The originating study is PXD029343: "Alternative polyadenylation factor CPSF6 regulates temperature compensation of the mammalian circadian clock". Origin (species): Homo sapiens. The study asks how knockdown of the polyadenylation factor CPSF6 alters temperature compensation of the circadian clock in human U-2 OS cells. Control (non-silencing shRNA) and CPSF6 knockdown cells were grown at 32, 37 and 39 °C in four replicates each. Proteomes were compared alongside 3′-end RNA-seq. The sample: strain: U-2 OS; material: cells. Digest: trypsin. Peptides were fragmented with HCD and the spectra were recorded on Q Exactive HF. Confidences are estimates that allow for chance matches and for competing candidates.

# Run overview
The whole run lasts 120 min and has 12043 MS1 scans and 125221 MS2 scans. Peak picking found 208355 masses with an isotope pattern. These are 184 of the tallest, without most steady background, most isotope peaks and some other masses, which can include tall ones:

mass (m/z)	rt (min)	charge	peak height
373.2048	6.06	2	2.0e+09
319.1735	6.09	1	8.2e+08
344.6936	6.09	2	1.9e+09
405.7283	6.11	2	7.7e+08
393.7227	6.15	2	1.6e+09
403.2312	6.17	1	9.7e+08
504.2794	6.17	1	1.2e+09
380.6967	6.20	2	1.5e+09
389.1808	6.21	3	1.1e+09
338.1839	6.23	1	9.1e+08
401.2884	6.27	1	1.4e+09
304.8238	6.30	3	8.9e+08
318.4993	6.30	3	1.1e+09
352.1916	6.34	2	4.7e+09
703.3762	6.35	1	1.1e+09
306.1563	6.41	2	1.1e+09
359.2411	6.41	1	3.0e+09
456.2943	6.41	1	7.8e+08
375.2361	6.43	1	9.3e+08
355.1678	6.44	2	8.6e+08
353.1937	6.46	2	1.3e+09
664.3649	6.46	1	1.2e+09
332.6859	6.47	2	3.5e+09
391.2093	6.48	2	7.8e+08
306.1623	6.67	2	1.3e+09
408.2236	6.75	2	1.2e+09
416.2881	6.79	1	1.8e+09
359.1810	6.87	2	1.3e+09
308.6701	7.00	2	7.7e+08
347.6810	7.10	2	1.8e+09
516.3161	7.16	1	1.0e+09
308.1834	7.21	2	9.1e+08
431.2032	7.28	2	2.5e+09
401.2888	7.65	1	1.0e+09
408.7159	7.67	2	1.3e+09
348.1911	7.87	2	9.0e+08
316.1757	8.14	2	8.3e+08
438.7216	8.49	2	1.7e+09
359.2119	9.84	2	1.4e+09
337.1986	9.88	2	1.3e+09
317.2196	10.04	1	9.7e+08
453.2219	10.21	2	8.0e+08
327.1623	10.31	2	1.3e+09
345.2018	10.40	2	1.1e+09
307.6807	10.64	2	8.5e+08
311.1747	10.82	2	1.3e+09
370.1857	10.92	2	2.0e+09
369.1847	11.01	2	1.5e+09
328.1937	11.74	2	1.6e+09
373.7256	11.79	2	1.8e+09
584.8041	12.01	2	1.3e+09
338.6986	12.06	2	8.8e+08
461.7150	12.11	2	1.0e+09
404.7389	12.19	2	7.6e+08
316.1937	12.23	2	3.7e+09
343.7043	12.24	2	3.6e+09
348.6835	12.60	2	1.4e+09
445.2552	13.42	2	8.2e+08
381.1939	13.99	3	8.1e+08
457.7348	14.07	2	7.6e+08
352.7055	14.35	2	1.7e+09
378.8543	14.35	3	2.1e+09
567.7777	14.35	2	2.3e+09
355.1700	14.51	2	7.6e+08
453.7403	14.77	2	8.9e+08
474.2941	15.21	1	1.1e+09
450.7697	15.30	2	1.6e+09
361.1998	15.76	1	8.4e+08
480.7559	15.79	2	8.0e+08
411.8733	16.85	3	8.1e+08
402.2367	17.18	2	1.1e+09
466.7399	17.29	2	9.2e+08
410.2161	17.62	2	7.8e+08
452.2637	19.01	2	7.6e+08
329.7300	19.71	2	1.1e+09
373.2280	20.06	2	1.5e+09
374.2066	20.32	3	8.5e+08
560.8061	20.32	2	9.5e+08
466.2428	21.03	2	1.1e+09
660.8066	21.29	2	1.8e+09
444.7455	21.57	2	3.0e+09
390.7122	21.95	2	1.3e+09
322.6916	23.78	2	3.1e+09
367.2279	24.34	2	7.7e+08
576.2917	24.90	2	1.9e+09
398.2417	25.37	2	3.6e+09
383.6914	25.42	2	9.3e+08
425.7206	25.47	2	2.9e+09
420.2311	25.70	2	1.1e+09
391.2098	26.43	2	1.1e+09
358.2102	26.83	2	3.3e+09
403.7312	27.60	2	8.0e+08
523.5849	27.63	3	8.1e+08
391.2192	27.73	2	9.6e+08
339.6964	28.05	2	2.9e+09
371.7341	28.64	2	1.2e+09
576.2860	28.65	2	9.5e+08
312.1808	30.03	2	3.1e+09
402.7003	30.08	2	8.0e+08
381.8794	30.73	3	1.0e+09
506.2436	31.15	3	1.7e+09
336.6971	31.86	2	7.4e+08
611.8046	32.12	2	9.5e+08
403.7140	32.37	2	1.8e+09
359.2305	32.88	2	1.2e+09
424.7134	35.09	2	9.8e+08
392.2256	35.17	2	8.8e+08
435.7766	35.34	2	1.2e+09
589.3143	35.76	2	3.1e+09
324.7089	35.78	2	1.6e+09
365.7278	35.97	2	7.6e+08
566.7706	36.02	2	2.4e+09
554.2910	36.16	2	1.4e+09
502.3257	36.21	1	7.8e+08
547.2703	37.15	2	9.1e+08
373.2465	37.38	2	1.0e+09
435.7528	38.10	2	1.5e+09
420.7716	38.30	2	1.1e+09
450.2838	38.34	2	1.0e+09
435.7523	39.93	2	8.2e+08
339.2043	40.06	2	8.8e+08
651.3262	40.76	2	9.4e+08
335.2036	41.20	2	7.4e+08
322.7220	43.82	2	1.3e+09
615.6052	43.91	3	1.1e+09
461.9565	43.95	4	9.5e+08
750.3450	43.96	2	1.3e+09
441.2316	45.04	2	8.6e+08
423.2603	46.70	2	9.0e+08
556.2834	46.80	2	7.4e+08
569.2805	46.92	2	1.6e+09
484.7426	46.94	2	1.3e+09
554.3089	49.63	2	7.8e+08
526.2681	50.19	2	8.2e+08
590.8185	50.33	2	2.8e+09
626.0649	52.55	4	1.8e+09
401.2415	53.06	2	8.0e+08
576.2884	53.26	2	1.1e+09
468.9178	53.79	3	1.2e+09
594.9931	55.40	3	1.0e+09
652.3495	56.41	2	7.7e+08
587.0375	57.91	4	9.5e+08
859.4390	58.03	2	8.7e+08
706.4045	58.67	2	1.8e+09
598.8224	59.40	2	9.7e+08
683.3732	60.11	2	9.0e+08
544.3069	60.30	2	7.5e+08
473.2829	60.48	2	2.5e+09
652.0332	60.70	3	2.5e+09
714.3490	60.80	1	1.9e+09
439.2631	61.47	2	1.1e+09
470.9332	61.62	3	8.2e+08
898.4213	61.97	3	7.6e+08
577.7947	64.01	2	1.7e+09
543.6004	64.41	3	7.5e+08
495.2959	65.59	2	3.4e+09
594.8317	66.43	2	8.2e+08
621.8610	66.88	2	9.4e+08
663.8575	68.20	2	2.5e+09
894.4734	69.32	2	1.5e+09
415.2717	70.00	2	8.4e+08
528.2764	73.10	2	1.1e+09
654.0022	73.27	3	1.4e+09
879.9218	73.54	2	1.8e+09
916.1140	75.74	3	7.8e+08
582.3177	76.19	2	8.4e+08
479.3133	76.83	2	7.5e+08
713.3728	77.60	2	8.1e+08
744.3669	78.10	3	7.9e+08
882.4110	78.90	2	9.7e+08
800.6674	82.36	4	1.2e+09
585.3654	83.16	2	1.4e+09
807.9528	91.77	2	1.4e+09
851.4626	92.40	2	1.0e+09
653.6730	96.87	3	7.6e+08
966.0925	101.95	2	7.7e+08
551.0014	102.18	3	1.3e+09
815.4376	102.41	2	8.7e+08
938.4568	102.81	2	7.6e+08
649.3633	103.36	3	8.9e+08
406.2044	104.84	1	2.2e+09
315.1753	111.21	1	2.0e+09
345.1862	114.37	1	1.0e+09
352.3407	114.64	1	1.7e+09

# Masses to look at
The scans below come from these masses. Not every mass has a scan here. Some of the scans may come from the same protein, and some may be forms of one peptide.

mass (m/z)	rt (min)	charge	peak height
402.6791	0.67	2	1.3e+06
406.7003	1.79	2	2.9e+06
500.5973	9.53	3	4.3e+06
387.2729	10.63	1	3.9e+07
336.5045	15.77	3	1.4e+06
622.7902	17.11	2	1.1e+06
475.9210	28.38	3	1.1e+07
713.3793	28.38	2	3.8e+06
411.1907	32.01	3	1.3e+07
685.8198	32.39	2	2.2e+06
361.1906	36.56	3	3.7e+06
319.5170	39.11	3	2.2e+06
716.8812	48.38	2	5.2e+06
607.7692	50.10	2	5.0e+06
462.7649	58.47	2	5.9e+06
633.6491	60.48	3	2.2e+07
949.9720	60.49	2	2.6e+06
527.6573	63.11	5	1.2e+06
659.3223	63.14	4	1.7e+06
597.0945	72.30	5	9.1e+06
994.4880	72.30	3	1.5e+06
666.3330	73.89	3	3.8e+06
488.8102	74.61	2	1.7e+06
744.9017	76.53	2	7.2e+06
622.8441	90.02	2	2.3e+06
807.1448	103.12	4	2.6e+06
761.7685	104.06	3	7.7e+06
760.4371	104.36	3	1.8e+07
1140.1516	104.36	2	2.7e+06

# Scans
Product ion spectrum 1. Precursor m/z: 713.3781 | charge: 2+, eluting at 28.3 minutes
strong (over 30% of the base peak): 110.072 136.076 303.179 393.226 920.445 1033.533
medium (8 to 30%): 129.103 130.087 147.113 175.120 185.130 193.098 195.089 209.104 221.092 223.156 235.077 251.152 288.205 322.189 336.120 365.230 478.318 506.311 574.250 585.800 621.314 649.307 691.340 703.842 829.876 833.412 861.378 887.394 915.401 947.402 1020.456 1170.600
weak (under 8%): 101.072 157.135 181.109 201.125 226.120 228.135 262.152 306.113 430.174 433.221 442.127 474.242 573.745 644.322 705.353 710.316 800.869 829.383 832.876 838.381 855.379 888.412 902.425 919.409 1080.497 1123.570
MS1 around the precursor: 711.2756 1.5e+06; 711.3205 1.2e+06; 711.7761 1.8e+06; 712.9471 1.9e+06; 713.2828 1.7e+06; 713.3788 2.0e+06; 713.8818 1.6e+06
Ion assignments:
175.120  y1 +R
303.179  y2 +Q
705.353  y6
833.412  y8 +GA
920.445  y9 +S
1033.533  y10 +I
1170.600  y11 +H
585.800  y11++
621.314  y12++ +A
185.130  b2 +AL
393.226  b4 +AH
506.311  b5 +I
1123.570  b12
902.425  y9-H2O
157.135  a2
365.230  a4
478.318  a5
181.109  internal-AH-CO
201.125  internal-IS
209.104  internal-AH
223.156  internal-HI-CO
251.152  internal-HI
322.189  internal-LAH
101.072  immonium Q
110.072  immonium H
Hits: {"ALAHISGATSVDQR": 0.99}
Source protein: Nucleolar RNA helicase 2 (DDX21, Q9NR30)

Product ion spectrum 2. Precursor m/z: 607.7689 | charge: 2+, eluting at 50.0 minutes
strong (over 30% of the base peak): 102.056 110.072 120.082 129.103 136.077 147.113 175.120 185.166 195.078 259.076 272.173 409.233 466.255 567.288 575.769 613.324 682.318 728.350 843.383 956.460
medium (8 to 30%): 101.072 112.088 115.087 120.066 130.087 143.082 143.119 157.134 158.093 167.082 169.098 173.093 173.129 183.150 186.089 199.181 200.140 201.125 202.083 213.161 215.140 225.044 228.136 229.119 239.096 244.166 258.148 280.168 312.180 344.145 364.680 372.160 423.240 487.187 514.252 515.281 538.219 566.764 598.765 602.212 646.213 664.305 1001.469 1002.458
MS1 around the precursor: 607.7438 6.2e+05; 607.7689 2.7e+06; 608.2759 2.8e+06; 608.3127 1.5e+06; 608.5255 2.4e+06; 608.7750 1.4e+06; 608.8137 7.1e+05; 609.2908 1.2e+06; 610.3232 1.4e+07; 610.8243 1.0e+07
Ion assignments:
175.120  y1 +R
312.180  y2 +H
409.233  y3 +P
466.255  y4 +G
613.324  y5 +F
728.350  y6 +D
364.680  y6++
843.383  y7 +D
956.460  y8 +L
259.076  b2 +[-17.0265]-QM[+15.9949]
372.160  b3 +L
487.187  b4 +D
602.212  b5 +D
158.093  y1-NH3
195.078  b2-CH4SO
538.219  b5-CH4SO
575.769  parent-CH4SO++
598.765  parent-H2O++
201.125  internal-LD-CO
229.119  internal-LD
344.145  internal-LDD
101.072  immonium Q
110.072  immonium H
112.088  immonium R-NH3
120.082  immonium F
Hits: {"[-17.0265]-QM[+15.9949]LDDFGPHR": 0.99}
Source protein: Uroporphyrinogen decarboxylase (UROD, P06132)

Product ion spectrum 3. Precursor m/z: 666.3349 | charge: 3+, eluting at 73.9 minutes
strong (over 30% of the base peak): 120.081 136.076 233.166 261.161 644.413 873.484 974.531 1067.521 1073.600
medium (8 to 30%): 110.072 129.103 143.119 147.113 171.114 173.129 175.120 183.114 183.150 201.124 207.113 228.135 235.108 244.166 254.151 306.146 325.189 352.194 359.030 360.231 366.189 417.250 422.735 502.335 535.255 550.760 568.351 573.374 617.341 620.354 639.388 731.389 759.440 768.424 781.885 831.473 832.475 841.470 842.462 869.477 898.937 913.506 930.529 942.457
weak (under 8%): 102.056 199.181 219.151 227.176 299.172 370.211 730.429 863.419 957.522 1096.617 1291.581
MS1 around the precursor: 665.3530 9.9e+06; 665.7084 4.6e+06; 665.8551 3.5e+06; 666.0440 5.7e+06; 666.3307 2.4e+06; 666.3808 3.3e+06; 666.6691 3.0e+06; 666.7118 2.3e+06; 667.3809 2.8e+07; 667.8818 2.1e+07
Ion assignments:
175.120  y1 +R
417.250  y3 +LE
1067.521  y8
781.885  y13++
863.419  y14++ +Y
898.937  y15++ +A
942.457  y16++ +S
201.124  b2 +IS
183.114  b2-H2O
254.151  b3-H2O
173.129  a2
244.166  a3
102.056  immonium E
110.072  immonium H
120.081  immonium F
136.076  immonium Y
Hits: {"ISAYSALSHPYFQDLER": 0.90}
Source protein: Cyclin-dependent kinase 6 (CDK6, Q00534)

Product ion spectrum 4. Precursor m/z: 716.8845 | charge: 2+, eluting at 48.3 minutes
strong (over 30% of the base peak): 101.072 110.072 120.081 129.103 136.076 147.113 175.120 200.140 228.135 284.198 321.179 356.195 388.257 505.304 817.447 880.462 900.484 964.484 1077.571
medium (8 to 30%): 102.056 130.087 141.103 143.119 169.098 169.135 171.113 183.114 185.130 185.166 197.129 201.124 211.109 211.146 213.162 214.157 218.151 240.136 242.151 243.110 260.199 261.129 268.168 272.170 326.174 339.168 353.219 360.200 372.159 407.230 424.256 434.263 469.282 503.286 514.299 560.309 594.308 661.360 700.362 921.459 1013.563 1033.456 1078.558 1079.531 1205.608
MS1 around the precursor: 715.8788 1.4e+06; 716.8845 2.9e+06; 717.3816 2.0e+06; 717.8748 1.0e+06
Ion assignments:
147.113  y1 +K
218.151  y2 +A
388.257  y4 +GL
503.286  y5 +N[+0.9840]
560.309  y6 +G
661.360  y7 +T
817.447  y9 +VG
964.484  y10 +M[+15.9949]
1077.571  y11 +I
228.135  b2 +LN
356.195  b3 +Q
469.282  b4 +I
129.103  y1-H2O
130.087  y1-NH3
201.124  y2-NH3
700.362  y8-H2O
900.484  y10-CH4SO
1013.563  y11-CH4SO
594.308  y12-H2O++
211.109  b2-NH3
339.168  b3-NH3
200.140  a2
143.119  internal-GL-CO
171.113  internal-GL
185.130  internal-LA
214.157  internal-QI-CO
242.151  internal-QI
243.110  internal-NQ
261.129  internal-IM[+15.9949]
360.200  internal-IM[+15.9949]V
101.072  immonium Q
Hits: {"LNQIM[+15.9949]VGTGN[+0.9840]GLAK": 0.99}
Source protein: WD repeat-containing protein 70 (WDR70, Q9NW82)

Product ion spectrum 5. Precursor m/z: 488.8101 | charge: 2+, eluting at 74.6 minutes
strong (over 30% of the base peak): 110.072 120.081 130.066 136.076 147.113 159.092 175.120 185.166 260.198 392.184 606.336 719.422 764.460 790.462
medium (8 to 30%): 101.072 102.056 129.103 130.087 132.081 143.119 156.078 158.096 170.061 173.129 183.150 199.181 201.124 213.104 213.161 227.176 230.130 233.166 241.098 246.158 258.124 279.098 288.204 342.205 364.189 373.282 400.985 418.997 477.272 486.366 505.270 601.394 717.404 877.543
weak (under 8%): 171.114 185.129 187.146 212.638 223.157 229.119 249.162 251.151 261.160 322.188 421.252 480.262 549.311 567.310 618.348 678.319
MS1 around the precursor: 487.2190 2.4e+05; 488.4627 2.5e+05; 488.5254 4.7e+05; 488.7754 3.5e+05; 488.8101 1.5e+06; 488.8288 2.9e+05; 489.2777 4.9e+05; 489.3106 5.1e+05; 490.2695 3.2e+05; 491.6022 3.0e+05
Ion assignments:
147.113  y1 +K
260.198  y2 +L
373.282  y3 +I
486.366  y4 +I
601.394  y5 +D
764.460  y6 +Y
877.543  y7 +L
213.161  b2 +VL
129.103  y1-H2O
130.087  y1-NH3
185.166  a2
342.205  internal-DII
392.184  internal-LYD
505.270  internal-LYDI
136.076  immonium Y
Hits: {"VLYDIILK": 0.99}
Source protein: Proteasome activator complex subunit 1 (PSME1, Q06323)

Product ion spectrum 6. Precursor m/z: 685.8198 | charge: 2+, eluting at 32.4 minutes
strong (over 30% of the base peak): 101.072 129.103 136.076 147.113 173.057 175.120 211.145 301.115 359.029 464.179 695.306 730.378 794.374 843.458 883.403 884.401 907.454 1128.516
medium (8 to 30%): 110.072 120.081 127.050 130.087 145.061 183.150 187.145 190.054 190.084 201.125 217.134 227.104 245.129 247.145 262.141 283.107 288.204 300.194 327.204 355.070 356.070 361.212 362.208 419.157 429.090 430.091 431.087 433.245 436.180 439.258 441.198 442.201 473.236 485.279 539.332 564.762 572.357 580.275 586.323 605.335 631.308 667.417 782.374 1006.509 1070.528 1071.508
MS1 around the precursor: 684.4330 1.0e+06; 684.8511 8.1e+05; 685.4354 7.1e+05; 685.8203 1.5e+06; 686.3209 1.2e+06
Ion assignments:
147.113  y1 +K
362.208  y3 +NT
433.245  y4 +A
580.275  y5 +M[+15.9949]
695.306  y6 +D
794.374  y7 +V
907.454  y8 +I
1070.528  y9 +Y
173.057  b2 +GD
301.115  b3 +Q
464.179  b4 +Y
129.103  y1-H2O
130.087  y1-NH3
631.308  y6-CH4SO
730.378  y7-CH4SO
843.458  y8-CH4SO
283.107  b3-H2O
145.061  a2
101.072  immonium Q
136.076  immonium Y
Hits: {"GDQYIVDM[+15.9949]ANTK": 0.99}
Source protein: WD repeat-containing protein 70 (WDR70, Q9NW82)

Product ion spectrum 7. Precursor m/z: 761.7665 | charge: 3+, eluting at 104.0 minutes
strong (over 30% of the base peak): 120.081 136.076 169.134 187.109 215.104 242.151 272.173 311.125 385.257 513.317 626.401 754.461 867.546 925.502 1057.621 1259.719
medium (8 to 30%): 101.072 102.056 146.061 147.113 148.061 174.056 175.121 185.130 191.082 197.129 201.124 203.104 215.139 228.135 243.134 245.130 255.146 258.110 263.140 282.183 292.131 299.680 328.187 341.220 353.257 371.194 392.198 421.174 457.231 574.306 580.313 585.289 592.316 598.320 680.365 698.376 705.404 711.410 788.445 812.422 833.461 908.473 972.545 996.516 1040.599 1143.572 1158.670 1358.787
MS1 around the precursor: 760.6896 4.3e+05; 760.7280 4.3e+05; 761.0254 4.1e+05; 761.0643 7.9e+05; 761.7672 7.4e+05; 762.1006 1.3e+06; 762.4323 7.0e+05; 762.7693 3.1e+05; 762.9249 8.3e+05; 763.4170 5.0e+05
Ion assignments:
175.121  y1 +R
272.173  y2 +P
385.257  y3 +I
513.317  y4 +Q
626.401  y5 +L
754.461  y6 +Q
867.546  y7 +L
1057.621  y8 +W[+3.9949]
1158.670  y9 +T
1259.719  y10 +T
1358.787  y11 +V
215.104  b2 +DV
328.187  b3 +I
457.231  b4 +E
585.289  b5 +Q
698.376  b6 +L
812.422  b7 +N
925.502  b8 +L
255.146  y2-NH3
1040.599  y8-NH3
680.365  b6-H2O
908.473  b8-NH3
187.109  a2
201.124  internal-VT
203.104  internal-TT
215.139  internal-IE-CO
228.135  internal-LN
242.151  internal-QL
243.134  internal-IE
258.110  internal-EQ
292.131  internal-TW[+3.9949]
341.220  internal-LNL
371.194  internal-IEQ
101.072  immonium Q
102.056  immonium E
Hits: {"DVIEQLNLVTTW[+3.9949]LQLQIPR": 0.90}
Source protein: Proteasome activator complex subunit 1 (PSME1, Q06323)

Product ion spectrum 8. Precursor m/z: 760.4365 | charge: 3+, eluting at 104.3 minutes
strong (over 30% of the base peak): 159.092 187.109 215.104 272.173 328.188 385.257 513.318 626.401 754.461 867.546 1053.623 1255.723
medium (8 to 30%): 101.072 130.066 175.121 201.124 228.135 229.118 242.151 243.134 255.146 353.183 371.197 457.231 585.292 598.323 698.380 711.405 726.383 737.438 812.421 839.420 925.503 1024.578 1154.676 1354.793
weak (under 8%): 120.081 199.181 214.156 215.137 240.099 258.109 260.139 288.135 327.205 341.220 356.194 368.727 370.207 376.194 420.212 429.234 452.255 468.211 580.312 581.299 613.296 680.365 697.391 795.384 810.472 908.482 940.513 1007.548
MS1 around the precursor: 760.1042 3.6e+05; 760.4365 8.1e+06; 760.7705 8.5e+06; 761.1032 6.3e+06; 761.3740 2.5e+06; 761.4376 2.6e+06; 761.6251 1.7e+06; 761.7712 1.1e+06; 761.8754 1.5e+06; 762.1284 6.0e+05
Against scan 7, this peptide measures about 3.99 Da lighter. The peaks in common include scan 7's b8, y1, y2, y3, y4, y5, y6 and y7. Shifted by that mass: scan 7's y8 to 1053.623, y9 to 1154.676, y10 to 1255.723, y11 to 1354.793.
Ion assignments:
175.121  y1 +R
272.173  y2 +P
385.257  y3 +I
513.318  y4 +Q
626.401  y5 +L
754.461  y6 +Q
867.546  y7 +L
1053.623  y8 +W
1154.676  y9 +T
1255.723  y10 +T
1354.793  y11 +V
215.104  b2 +DV
328.188  b3 +I
457.231  b4 +E
585.292  b5 +Q
698.380  b6 +L
812.421  b7 +N
925.503  b8 +L
1024.578  b9 +V
255.146  y2-NH3
737.438  y6-NH3
680.365  b6-H2O
908.482  b8-NH3
1007.548  b9-NH3
187.109  a2
429.234  a4
201.124  internal-VT
214.156  internal-QL-CO
228.135  internal-LN
240.099  internal-EQ-H2O
242.151  internal-QL
243.134  internal-IE
258.109  internal-EQ
260.139  internal-TW-CO
288.135  internal-TW
327.205  internal-NLV
341.220  internal-LNL
353.183  internal-IEQ-H2O
356.194  internal-QLN
371.197  internal-IEQ
101.072  immonium Q
159.092  immonium W
Hits: {"DVIEQLNLVTTWLQLQIPR": 0.99}
Source protein: Proteasome activator complex subunit 1 (PSME1, Q06323)

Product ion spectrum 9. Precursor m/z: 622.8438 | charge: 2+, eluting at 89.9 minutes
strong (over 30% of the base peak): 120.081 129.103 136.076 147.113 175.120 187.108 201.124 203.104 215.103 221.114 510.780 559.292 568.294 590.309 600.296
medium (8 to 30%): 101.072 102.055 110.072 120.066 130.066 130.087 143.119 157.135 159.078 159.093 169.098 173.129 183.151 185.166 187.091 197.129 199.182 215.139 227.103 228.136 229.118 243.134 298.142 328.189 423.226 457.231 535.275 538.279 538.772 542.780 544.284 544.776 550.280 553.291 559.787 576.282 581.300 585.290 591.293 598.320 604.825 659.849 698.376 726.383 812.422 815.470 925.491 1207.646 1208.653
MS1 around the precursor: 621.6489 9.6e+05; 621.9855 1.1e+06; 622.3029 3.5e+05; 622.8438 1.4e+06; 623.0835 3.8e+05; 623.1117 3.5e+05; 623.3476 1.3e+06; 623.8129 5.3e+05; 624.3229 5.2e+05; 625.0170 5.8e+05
Relative to scan 8, this peptide measures about 1034.61 Da lighter. Shared peaks include scan 8's b2, b3, b4, b5, b6, b7 and b8. Moved by the same mass: that scan's y9 to 120.066 (y1 here), y10 to 221.114 (y2 here).
Ion assignments:
120.066  y1 +T
221.114  y2 +T
215.103  b2 +DV
328.189  b3 +I
457.231  b4 +E
585.290  b5 +Q
698.376  b6 +L
812.422  b7 +N
925.491  b8 +L
102.055  y1-H2O
203.104  y2-H2O
187.108  a2
101.072  immonium Q
Hits: {"DVIEQLNLVTT": 0.99}
Source protein: Proteasome activator complex subunit 1 (PSME1, Q06323)

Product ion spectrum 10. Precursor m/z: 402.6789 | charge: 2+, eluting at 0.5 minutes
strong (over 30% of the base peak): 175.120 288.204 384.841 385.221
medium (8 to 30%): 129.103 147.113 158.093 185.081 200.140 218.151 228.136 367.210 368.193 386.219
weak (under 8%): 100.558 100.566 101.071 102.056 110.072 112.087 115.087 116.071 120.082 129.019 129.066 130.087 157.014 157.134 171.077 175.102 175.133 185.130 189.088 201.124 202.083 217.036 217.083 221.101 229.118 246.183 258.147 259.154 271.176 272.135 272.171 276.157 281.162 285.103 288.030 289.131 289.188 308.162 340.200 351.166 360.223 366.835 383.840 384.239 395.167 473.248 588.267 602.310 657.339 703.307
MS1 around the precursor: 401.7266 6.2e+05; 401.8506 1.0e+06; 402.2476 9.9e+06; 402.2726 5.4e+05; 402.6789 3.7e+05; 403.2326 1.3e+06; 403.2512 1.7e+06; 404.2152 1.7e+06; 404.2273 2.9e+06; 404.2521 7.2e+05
Ion assignments:
175.120  y1 +R
272.171  y2 +P
386.219  y3 +N
473.248  y4 +S
588.267  y5 +D
703.307  y6 +D
217.083  b2 +TD
158.093  y1-NH3
189.088  a2
112.087  immonium R-NH3
Hits: {"TDDSNPR": 0.99}
Source protein: WD repeat-containing protein 70 (WDR70, Q9NW82)

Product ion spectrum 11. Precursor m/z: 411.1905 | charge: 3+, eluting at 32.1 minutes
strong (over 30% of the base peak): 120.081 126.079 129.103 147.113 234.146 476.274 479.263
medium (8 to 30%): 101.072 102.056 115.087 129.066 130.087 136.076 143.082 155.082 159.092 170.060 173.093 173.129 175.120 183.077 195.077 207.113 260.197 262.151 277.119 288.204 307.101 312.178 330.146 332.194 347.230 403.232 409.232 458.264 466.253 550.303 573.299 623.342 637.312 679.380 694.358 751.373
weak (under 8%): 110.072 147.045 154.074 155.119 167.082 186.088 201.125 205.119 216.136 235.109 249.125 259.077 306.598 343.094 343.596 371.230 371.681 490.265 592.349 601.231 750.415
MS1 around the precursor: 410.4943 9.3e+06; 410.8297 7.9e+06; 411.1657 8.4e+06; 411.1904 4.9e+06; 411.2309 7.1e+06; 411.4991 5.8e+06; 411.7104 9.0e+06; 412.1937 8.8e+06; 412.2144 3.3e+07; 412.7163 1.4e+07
Compared with scan 2, this peptide measures about 17.03 Da heavier. Shared peaks include scan 2's y1, y2, y3 and y4.
Ion assignments:
175.120  y1 +R
312.178  y2 +H
409.232  y3 +P
205.119  y3++
466.253  y4 +G
259.077  b2-NH3
601.231  b5-H2O
101.072  a1
110.072  immonium H
120.081  immonium F
Hits: {"QM[+15.9949]LDDFGPHR": 0.90}
Source protein: Uroporphyrinogen decarboxylase (UROD, P06132)

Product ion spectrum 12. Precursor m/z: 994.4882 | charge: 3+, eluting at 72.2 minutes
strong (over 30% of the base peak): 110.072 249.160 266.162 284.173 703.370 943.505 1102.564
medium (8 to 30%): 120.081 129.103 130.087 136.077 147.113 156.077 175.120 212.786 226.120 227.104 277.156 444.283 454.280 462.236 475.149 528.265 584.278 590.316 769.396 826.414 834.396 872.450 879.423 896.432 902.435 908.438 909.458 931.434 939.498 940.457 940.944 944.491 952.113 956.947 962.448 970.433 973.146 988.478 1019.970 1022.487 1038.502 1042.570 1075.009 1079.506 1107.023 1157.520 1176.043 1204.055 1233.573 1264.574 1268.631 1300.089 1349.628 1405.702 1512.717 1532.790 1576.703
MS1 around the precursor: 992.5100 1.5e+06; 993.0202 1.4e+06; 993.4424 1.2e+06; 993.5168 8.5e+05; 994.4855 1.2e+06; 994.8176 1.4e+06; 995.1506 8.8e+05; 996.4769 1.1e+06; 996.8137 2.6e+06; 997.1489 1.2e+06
Ion assignments:
147.113  y1 +K
284.173  y2 +H
454.280  y4 +AV
943.505  y9
1042.570  y10 +V
590.316  y11++ +H
1405.702  y13 +PE
703.370  y13++
834.396  y15++ +M[+15.9949]D
1107.023  y20++
1204.055  y22++ +GH
277.156  b2 +YI
462.236  b4 +AN
769.396  b7 +LGH
826.414  b8 +G
939.498  b9 +L
1102.564  b10 +Y
1576.703  b14
970.433  b17++ +PEH
1019.970  b18++ +V
1157.520  b21++ +GAF
1264.574  b23++ +VD
1300.089  b24++ +A
1349.628  b25++ +V
129.103  y1-H2O
130.087  y1-NH3
266.162  y2-H2O
931.434  y17-H2O++
1512.717  b14-CH4SO
1075.009  b20-H2O++
249.160  a2
973.146  parent-CH4SO+++
988.478  parent-H2O+++
227.104  internal-PE
475.149  internal-PDM[+15.9949]D
110.072  immonium H
120.081  immonium F
136.077  immonium Y
Hits: {"YIANLGHGLYPDM[+15.9949]DPEHVGAFVDAVHK": 0.99}
Source protein: Uroporphyrinogen decarboxylase (UROD, P06132)

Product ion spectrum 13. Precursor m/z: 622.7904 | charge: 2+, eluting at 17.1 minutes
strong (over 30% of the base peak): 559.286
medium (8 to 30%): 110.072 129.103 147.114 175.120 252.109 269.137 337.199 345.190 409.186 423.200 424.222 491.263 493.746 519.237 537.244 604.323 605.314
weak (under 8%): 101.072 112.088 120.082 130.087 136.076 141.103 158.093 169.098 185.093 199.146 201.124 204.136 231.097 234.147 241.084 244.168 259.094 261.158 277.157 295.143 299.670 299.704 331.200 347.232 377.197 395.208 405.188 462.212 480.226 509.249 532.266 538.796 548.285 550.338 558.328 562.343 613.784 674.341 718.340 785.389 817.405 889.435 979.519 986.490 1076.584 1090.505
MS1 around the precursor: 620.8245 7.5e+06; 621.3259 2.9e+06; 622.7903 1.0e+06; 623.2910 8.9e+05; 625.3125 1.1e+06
Ion assignments:
147.114  y1 +K
244.168  y2 +P
331.200  y3 +S
674.341  y6 +N[+0.9840]DI
889.435  y8 +SQ
986.490  y9 +P
493.746  y9++
259.094  b2 +EE
129.103  y1-H2O
130.087  y1-NH3
241.084  b2-H2O
231.097  a2
613.784  parent-H2O++
101.072  immonium Q
Hits: {"EEPSQN[+0.9840]DISPK": 0.80}
Source protein: Nucleolar RNA helicase 2 (DDX21, Q9NR30), if the peptide is right

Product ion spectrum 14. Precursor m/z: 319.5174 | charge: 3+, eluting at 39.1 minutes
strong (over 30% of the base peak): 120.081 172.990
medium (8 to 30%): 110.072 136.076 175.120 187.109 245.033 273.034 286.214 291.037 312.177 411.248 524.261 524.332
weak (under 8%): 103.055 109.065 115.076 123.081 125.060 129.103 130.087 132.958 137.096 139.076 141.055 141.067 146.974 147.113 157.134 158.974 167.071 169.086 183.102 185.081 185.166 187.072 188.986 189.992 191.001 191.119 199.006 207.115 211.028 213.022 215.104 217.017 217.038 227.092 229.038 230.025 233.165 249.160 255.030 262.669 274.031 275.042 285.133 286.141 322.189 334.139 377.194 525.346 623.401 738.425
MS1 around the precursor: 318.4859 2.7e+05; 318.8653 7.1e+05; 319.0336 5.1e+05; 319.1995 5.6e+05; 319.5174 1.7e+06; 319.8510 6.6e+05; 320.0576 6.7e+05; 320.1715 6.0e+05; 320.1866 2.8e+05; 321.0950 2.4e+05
Ion assignments:
175.120  y1 +R
312.177  y2 +H
411.248  y3 +V
524.332  y4 +L
262.669  y4++
623.401  y5 +V
738.425  y6 +D
334.139  b3 +FAD
191.119  a2
286.141  internal-ADV
110.072  immonium H
120.081  immonium F
Hits: {"FADVLVHR": 0.99}
Source protein: DIS3-like exonuclease 2 (DIS3L2, Q8IYB7)

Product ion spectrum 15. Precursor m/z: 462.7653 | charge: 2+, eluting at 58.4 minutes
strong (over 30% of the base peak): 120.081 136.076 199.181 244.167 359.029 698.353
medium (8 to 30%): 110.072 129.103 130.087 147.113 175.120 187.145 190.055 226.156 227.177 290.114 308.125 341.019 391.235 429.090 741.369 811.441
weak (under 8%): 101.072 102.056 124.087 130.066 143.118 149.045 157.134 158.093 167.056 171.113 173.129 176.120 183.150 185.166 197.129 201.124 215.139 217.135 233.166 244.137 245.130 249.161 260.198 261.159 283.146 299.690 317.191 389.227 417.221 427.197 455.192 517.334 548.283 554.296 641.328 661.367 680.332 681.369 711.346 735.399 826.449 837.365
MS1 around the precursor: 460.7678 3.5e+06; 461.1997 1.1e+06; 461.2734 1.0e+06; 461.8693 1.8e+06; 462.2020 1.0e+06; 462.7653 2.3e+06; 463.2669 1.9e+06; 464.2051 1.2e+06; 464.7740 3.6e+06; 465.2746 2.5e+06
Ion assignments:
147.113  y1 +K
244.167  y2 +P
391.235  y3 +F
554.296  y4 +Y
641.328  y5 +S
698.353  y6 +G
811.441  y7 +L
227.177  b2 +LL
681.369  b6
129.103  y1-H2O
130.087  y1-NH3
226.156  y2-H2O
199.181  a2
143.118  internal-LG-CO
171.113  internal-LG
217.135  internal-FP-CO
245.130  internal-FP
290.114  internal-GSY-H2O
308.125  internal-GSY
455.192  internal-GSYF
120.081  immonium F
136.076  immonium Y
Hits: {"LLGSYFPK": 0.99}
Source protein: Proteasome activator complex subunit 1 (PSME1, Q06323)

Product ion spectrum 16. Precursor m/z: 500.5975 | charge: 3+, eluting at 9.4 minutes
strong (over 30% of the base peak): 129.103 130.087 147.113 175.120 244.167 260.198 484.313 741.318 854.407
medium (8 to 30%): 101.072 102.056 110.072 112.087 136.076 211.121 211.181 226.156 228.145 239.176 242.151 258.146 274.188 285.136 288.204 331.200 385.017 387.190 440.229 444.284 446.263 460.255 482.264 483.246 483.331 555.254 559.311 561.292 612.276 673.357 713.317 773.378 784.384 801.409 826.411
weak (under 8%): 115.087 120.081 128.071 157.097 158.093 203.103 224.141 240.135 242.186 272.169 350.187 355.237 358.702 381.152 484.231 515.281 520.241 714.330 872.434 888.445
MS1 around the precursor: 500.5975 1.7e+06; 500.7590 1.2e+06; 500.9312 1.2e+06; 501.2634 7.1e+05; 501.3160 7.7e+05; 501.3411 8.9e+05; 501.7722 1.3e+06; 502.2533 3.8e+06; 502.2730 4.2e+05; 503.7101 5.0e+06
Ion assignments:
147.113  y1 +K
244.167  y2 +P
331.200  y3 +S
444.284  y4 +I
559.311  y5 +D
673.357  y6 +N
801.409  y7 +Q
888.445  y8 +S
129.103  b2++ +KK
515.281  b4 +EE
258.146  b4++
350.187  b6++ +PS
130.087  y1-NH3
226.156  y2-H2O
157.097  y3-H2O++
784.384  y7-NH3
520.241  b9-NH3++
387.190  internal-KEE
101.072  immonium Q
102.056  immonium E
Hits: {"KKEEPSQNDISPK": 0.99}
Source protein: Nucleolar RNA helicase 2 (DDX21, Q9NR30)
Looks chimeric with: ARPDDGELK (2+), giving b2 228.145, y2 260.198, b4 440.229, y4 446.263, b5 555.254, y5 561.292, b6 612.276, b7 741.318, b8 854.407

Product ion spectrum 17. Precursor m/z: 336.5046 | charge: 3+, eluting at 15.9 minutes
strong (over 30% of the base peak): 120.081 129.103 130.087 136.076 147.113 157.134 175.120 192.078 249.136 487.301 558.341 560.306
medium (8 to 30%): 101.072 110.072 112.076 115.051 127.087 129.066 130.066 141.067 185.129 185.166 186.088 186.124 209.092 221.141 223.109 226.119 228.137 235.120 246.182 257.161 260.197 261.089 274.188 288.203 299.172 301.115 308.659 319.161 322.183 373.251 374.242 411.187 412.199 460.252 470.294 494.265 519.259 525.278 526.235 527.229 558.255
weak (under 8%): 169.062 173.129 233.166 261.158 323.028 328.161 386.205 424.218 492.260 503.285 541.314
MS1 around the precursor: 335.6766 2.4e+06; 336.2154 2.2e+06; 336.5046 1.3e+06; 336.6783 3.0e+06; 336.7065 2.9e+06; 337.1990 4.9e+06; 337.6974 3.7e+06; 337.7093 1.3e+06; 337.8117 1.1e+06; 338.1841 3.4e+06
Ion assignments:
147.113  y1 +K
246.182  y2 +V
322.183  y5++ +PHY
129.103  y1-H2O
130.087  y1-NH3
110.072  immonium H
136.076  immonium Y
Hits: {"NSYPHYVK": 0.70}
Source protein: NADH-ubiquinone oxidoreductase chain 5 (MT-ND5, P03915), if the peptide is right

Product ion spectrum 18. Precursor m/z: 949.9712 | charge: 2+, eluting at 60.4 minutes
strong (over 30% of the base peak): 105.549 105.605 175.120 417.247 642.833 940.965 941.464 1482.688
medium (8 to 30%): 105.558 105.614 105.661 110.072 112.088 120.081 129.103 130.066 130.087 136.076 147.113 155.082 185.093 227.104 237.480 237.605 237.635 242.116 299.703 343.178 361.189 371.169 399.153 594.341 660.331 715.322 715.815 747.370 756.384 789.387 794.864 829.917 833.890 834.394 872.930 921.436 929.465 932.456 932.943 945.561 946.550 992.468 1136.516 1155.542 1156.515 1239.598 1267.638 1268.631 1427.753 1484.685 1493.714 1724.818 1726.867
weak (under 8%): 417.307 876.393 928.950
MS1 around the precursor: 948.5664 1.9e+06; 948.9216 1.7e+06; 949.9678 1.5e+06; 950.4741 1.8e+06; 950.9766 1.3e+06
Ion assignments:
175.120  y1 +R
417.247  y3 +LE
660.331  y5 +QD
642.833  y10++
872.930  y14++
155.082  b2 +GP
242.116  b3 +S
1239.598  b11
1482.688  b13 +QD
1724.818  b15 +LE
1267.638  y10-NH3
1493.714  y12-NH3
747.370  y12-NH3++
371.169  b4-H2O
940.965  parent-H2O++
941.464  parent-NH3++
185.093  internal-PS
227.104  internal-PE
112.088  immonium R-NH3
120.081  immonium F
Hits: {"GPSFPEPLREEQDLER": 0.90}
Source protein: Uroporphyrinogen decarboxylase (UROD, P06132)

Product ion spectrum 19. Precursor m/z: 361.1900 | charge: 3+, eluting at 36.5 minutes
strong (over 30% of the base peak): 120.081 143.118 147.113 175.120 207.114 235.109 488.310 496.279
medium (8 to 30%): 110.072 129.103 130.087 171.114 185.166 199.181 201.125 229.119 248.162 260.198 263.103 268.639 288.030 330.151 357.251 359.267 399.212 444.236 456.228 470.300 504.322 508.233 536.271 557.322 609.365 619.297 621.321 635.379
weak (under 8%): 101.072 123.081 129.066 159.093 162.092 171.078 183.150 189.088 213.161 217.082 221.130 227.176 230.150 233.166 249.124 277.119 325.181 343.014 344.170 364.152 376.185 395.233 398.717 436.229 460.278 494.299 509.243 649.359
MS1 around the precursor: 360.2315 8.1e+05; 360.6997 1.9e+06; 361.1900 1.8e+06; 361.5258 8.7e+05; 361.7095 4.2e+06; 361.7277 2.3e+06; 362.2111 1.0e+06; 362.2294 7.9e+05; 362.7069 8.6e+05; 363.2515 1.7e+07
Ion assignments:
175.120  y1 +R
399.212  y3 +SH
536.271  y4 +H
268.639  y4++
649.359  y5 +L
325.181  y5++
398.717  y6++ +F
456.228  y7++ +D
171.114  b2 +GL
143.118  a2
376.185  internal-LDF
110.072  immonium H
120.081  immonium F
Hits: {"GLDFLHSHR": 0.99}
Source protein: Cyclin-dependent kinase 6 (CDK6, Q00534)

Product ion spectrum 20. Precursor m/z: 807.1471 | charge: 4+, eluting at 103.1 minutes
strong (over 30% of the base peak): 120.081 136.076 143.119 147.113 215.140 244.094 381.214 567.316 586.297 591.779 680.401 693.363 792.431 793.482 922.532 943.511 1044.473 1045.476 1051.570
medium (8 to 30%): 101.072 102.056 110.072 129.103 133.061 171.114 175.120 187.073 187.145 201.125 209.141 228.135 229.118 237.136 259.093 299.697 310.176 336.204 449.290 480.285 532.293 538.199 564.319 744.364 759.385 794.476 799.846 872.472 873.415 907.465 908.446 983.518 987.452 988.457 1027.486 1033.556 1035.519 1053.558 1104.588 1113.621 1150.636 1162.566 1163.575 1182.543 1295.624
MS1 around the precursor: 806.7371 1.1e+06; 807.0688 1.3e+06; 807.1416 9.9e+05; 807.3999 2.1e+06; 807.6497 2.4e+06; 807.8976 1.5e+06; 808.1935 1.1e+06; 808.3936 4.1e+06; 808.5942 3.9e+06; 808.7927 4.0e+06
Ion assignments:
147.113  y1 +K
310.176  y2 +Y
381.214  y3 +A
480.285  y4 +V
567.316  y5 +S
680.401  y6 +L
793.482  y7 +I
922.532  y8 +E
1051.570  y9 +E
1150.636  y10 +V
908.446  y16++
237.136  b2 +HV
336.204  b3 +V
449.290  b4 +L
564.319  b5 +D
693.363  b6 +E
792.431  b7 +V
907.465  b8 +D
1035.519  b9 +Q
1182.543  b10 +M[+15.9949]
591.779  b10++
1295.624  b11 +L
129.103  y1-H2O
1033.556  y9-H2O
209.141  a2
143.119  internal-VA-CO
171.114  internal-VA
187.073  internal-AD
201.125  internal-LS
228.135  internal-QV
229.118  internal-LD
244.094  internal-DQ
259.093  internal-EE
101.072  immonium Q
102.056  immonium E
110.072  immonium H
120.081  immonium F
136.076  immonium Y
Hits: {"HVVLDEVDQM[+15.9949]LDM[+15.9949]GFADQVEEILSVAYK": 0.99}
Source protein: Nucleolar RNA helicase 2 (DDX21, Q9NR30)

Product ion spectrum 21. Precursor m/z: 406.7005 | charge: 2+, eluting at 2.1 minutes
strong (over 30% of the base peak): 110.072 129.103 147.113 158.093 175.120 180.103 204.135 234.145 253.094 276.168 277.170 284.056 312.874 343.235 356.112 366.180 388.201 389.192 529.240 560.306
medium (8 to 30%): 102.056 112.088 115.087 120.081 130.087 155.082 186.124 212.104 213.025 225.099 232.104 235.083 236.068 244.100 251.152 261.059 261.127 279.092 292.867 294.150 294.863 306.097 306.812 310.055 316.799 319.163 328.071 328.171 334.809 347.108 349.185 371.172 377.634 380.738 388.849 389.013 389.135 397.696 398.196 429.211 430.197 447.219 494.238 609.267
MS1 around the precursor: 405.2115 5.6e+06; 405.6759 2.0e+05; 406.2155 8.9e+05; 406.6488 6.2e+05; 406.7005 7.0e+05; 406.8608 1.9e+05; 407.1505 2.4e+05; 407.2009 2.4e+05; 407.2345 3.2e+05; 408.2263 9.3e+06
Ion assignments:
147.113  y1 +K
204.135  y2 +G
319.163  y3 +N[+0.9840]
447.219  y4 +Q
560.306  y5 +I
349.185  y6++ +H
253.094  b2 +DH
366.180  b3 +I
494.238  b4 +Q
609.267  b5 +N[+0.9840]
129.103  y1-H2O
130.087  y1-NH3
186.124  y2-H2O
429.211  y4-H2O
430.197  y4-NH3
235.083  b2-H2O
225.099  a2
397.696  parent-H2O++
110.072  immonium H
Hits: {"DHIQN[+0.9840]GK": 0.99}
Source protein: Nucleolar RNA helicase 2 (DDX21, Q9NR30)

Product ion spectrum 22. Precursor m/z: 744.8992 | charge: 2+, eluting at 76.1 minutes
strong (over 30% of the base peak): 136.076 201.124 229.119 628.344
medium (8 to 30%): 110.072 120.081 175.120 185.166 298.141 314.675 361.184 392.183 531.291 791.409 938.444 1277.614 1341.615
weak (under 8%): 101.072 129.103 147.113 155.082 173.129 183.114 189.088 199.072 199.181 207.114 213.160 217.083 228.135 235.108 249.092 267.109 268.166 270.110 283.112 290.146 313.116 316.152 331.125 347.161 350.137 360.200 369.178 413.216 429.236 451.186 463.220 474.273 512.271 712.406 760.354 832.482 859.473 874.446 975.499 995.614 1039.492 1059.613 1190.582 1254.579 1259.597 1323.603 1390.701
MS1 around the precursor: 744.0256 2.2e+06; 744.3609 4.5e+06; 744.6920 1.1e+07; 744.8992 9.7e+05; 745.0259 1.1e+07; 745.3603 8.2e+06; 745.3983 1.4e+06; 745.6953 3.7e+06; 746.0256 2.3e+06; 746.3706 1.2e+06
Ion assignments:
175.120  y1 +R
360.200  y4 +GAG
832.482  y8
1059.613  y10 +QV
217.083  b2 +DT
331.125  b3 +N
628.344  y12-NH3++
199.072  b2-H2O
313.116  b3-H2O
189.088  a2
101.072  immonium Q
Hits: {"DTNVQVLM[+15.9949]VLGAGR": 0.90}
Source protein: Protein arginine N-methyltransferase 5 (PRMT5, O14744)

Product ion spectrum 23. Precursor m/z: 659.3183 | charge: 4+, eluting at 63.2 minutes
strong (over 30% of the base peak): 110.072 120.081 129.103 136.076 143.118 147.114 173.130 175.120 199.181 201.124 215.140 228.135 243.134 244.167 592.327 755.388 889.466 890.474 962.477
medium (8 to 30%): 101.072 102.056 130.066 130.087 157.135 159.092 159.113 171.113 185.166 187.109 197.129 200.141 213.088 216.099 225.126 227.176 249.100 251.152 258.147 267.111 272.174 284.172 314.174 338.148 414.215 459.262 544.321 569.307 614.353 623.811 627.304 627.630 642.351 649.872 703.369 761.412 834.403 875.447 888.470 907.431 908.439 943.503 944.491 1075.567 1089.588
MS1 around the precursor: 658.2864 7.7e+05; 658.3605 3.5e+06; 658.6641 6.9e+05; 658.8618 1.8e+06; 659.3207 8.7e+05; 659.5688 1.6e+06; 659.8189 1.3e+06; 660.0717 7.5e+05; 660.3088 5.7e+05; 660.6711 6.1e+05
Compared with scan 12, the neutral mass is about 347.20 Da lighter. Shared peaks include that scan's y1, y2, y9, y13++ and y15++.
Ion assignments:
147.114  y1 +K
284.172  y2 +H
569.307  y5 +DAV
943.503  y9
703.369  y13++
834.403  y15++ +M[+15.9949]D
627.304  y17+++ +PD
228.135  b2 +NL
592.327  b6
755.388  b7 +Y
129.103  y1-H2O
130.087  y1-NH3
200.141  a2
102.056  immonium E
110.072  immonium H
120.081  immonium F
136.076  immonium Y
Hits: {"NLGHGLYPDM[+15.9949]DPEHVGAFVDAVHK": 0.90}
Source protein: Uroporphyrinogen decarboxylase (UROD, P06132)

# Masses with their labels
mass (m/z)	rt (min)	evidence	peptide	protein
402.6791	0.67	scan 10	TDDSNPR	WDR70
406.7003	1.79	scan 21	DHIQN[+0.9840]GK	DDX21
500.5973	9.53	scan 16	KKEEPSQNDISPK	DDX21
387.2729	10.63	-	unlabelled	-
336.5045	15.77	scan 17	NSYPHYVK (uncertain)	MT-ND5, if the peptide is right
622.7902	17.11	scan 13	EEPSQN[+0.9840]DISPK (uncertain)	DDX21, if the peptide is right
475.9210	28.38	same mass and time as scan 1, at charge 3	ALAHISGATSVDQR	DDX21
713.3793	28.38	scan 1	ALAHISGATSVDQR	DDX21
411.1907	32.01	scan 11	QM[+15.9949]LDDFGPHR	UROD
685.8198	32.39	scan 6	GDQYIVDM[+15.9949]ANTK	WDR70
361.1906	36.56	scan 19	GLDFLHSHR	CDK6
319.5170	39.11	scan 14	FADVLVHR	DIS3L2
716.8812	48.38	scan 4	LNQIM[+15.9949]VGTGN[+0.9840]GLAK	WDR70
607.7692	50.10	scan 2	[-17.0265]-QM[+15.9949]LDDFGPHR	UROD
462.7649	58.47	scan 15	LLGSYFPK	PSME1
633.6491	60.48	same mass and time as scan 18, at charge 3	GPSFPEPLREEQDLER	UROD
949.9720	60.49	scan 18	GPSFPEPLREEQDLER	UROD
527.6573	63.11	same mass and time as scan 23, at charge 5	NLGHGLYPDM[+15.9949]DPEHVGAFVDAVHK	UROD
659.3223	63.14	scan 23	NLGHGLYPDM[+15.9949]DPEHVGAFVDAVHK	UROD
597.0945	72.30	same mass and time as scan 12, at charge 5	YIANLGHGLYPDM[+15.9949]DPEHVGAFVDAVHK	UROD
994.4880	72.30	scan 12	YIANLGHGLYPDM[+15.9949]DPEHVGAFVDAVHK	UROD
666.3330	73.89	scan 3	ISAYSALSHPYFQDLER	CDK6
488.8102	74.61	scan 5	VLYDIILK	PSME1
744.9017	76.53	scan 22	DTNVQVLM[+15.9949]VLGAGR	PRMT5
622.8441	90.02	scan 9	DVIEQLNLVTT	PSME1
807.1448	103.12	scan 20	HVVLDEVDQM[+15.9949]LDM[+15.9949]GFADQVEEILSVAYK	DDX21
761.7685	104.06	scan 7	DVIEQLNLVTTW[+3.9949]LQLQIPR	PSME1
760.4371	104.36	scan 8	DVIEQLNLVTTWLQLQIPR	PSME1
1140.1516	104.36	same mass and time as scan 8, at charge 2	DVIEQLNLVTTWLQLQIPR	PSME1

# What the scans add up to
- Scans 1, 16, 20 and 21: 4 peptides of Nucleolar RNA helicase 2 (DDX21, Q9NR30). These scans cover residues 79-91, 321-327, 335-362 and 614-627 of its 783 residues. Scan 13 may belong here too.
- Scans 2, 11, 12, 18 and 23: 4 peptides of Uroporphyrinogen decarboxylase (UROD, P06132). These scans cover residues 105-120 and 323-359 of its 367 residues.
- Scans 3 and 19: 2 peptides of Cyclin-dependent kinase 6 (CDK6, Q00534). These scans cover residues 132-140 and 289-305 of its 326 residues.
- Scans 4, 6 and 10: 3 peptides of WD repeat-containing protein 70 (WDR70, Q9NW82). These scans cover residues 269-280, 483-496 and 597-603 of its 654 residues.
- Scans 5, 7, 8, 9 and 15: 4 peptides of Proteasome activator complex subunit 1 (PSME1, Q06323). These scans cover residues 28-35, 123-141 and 225-232 of its 249 residues.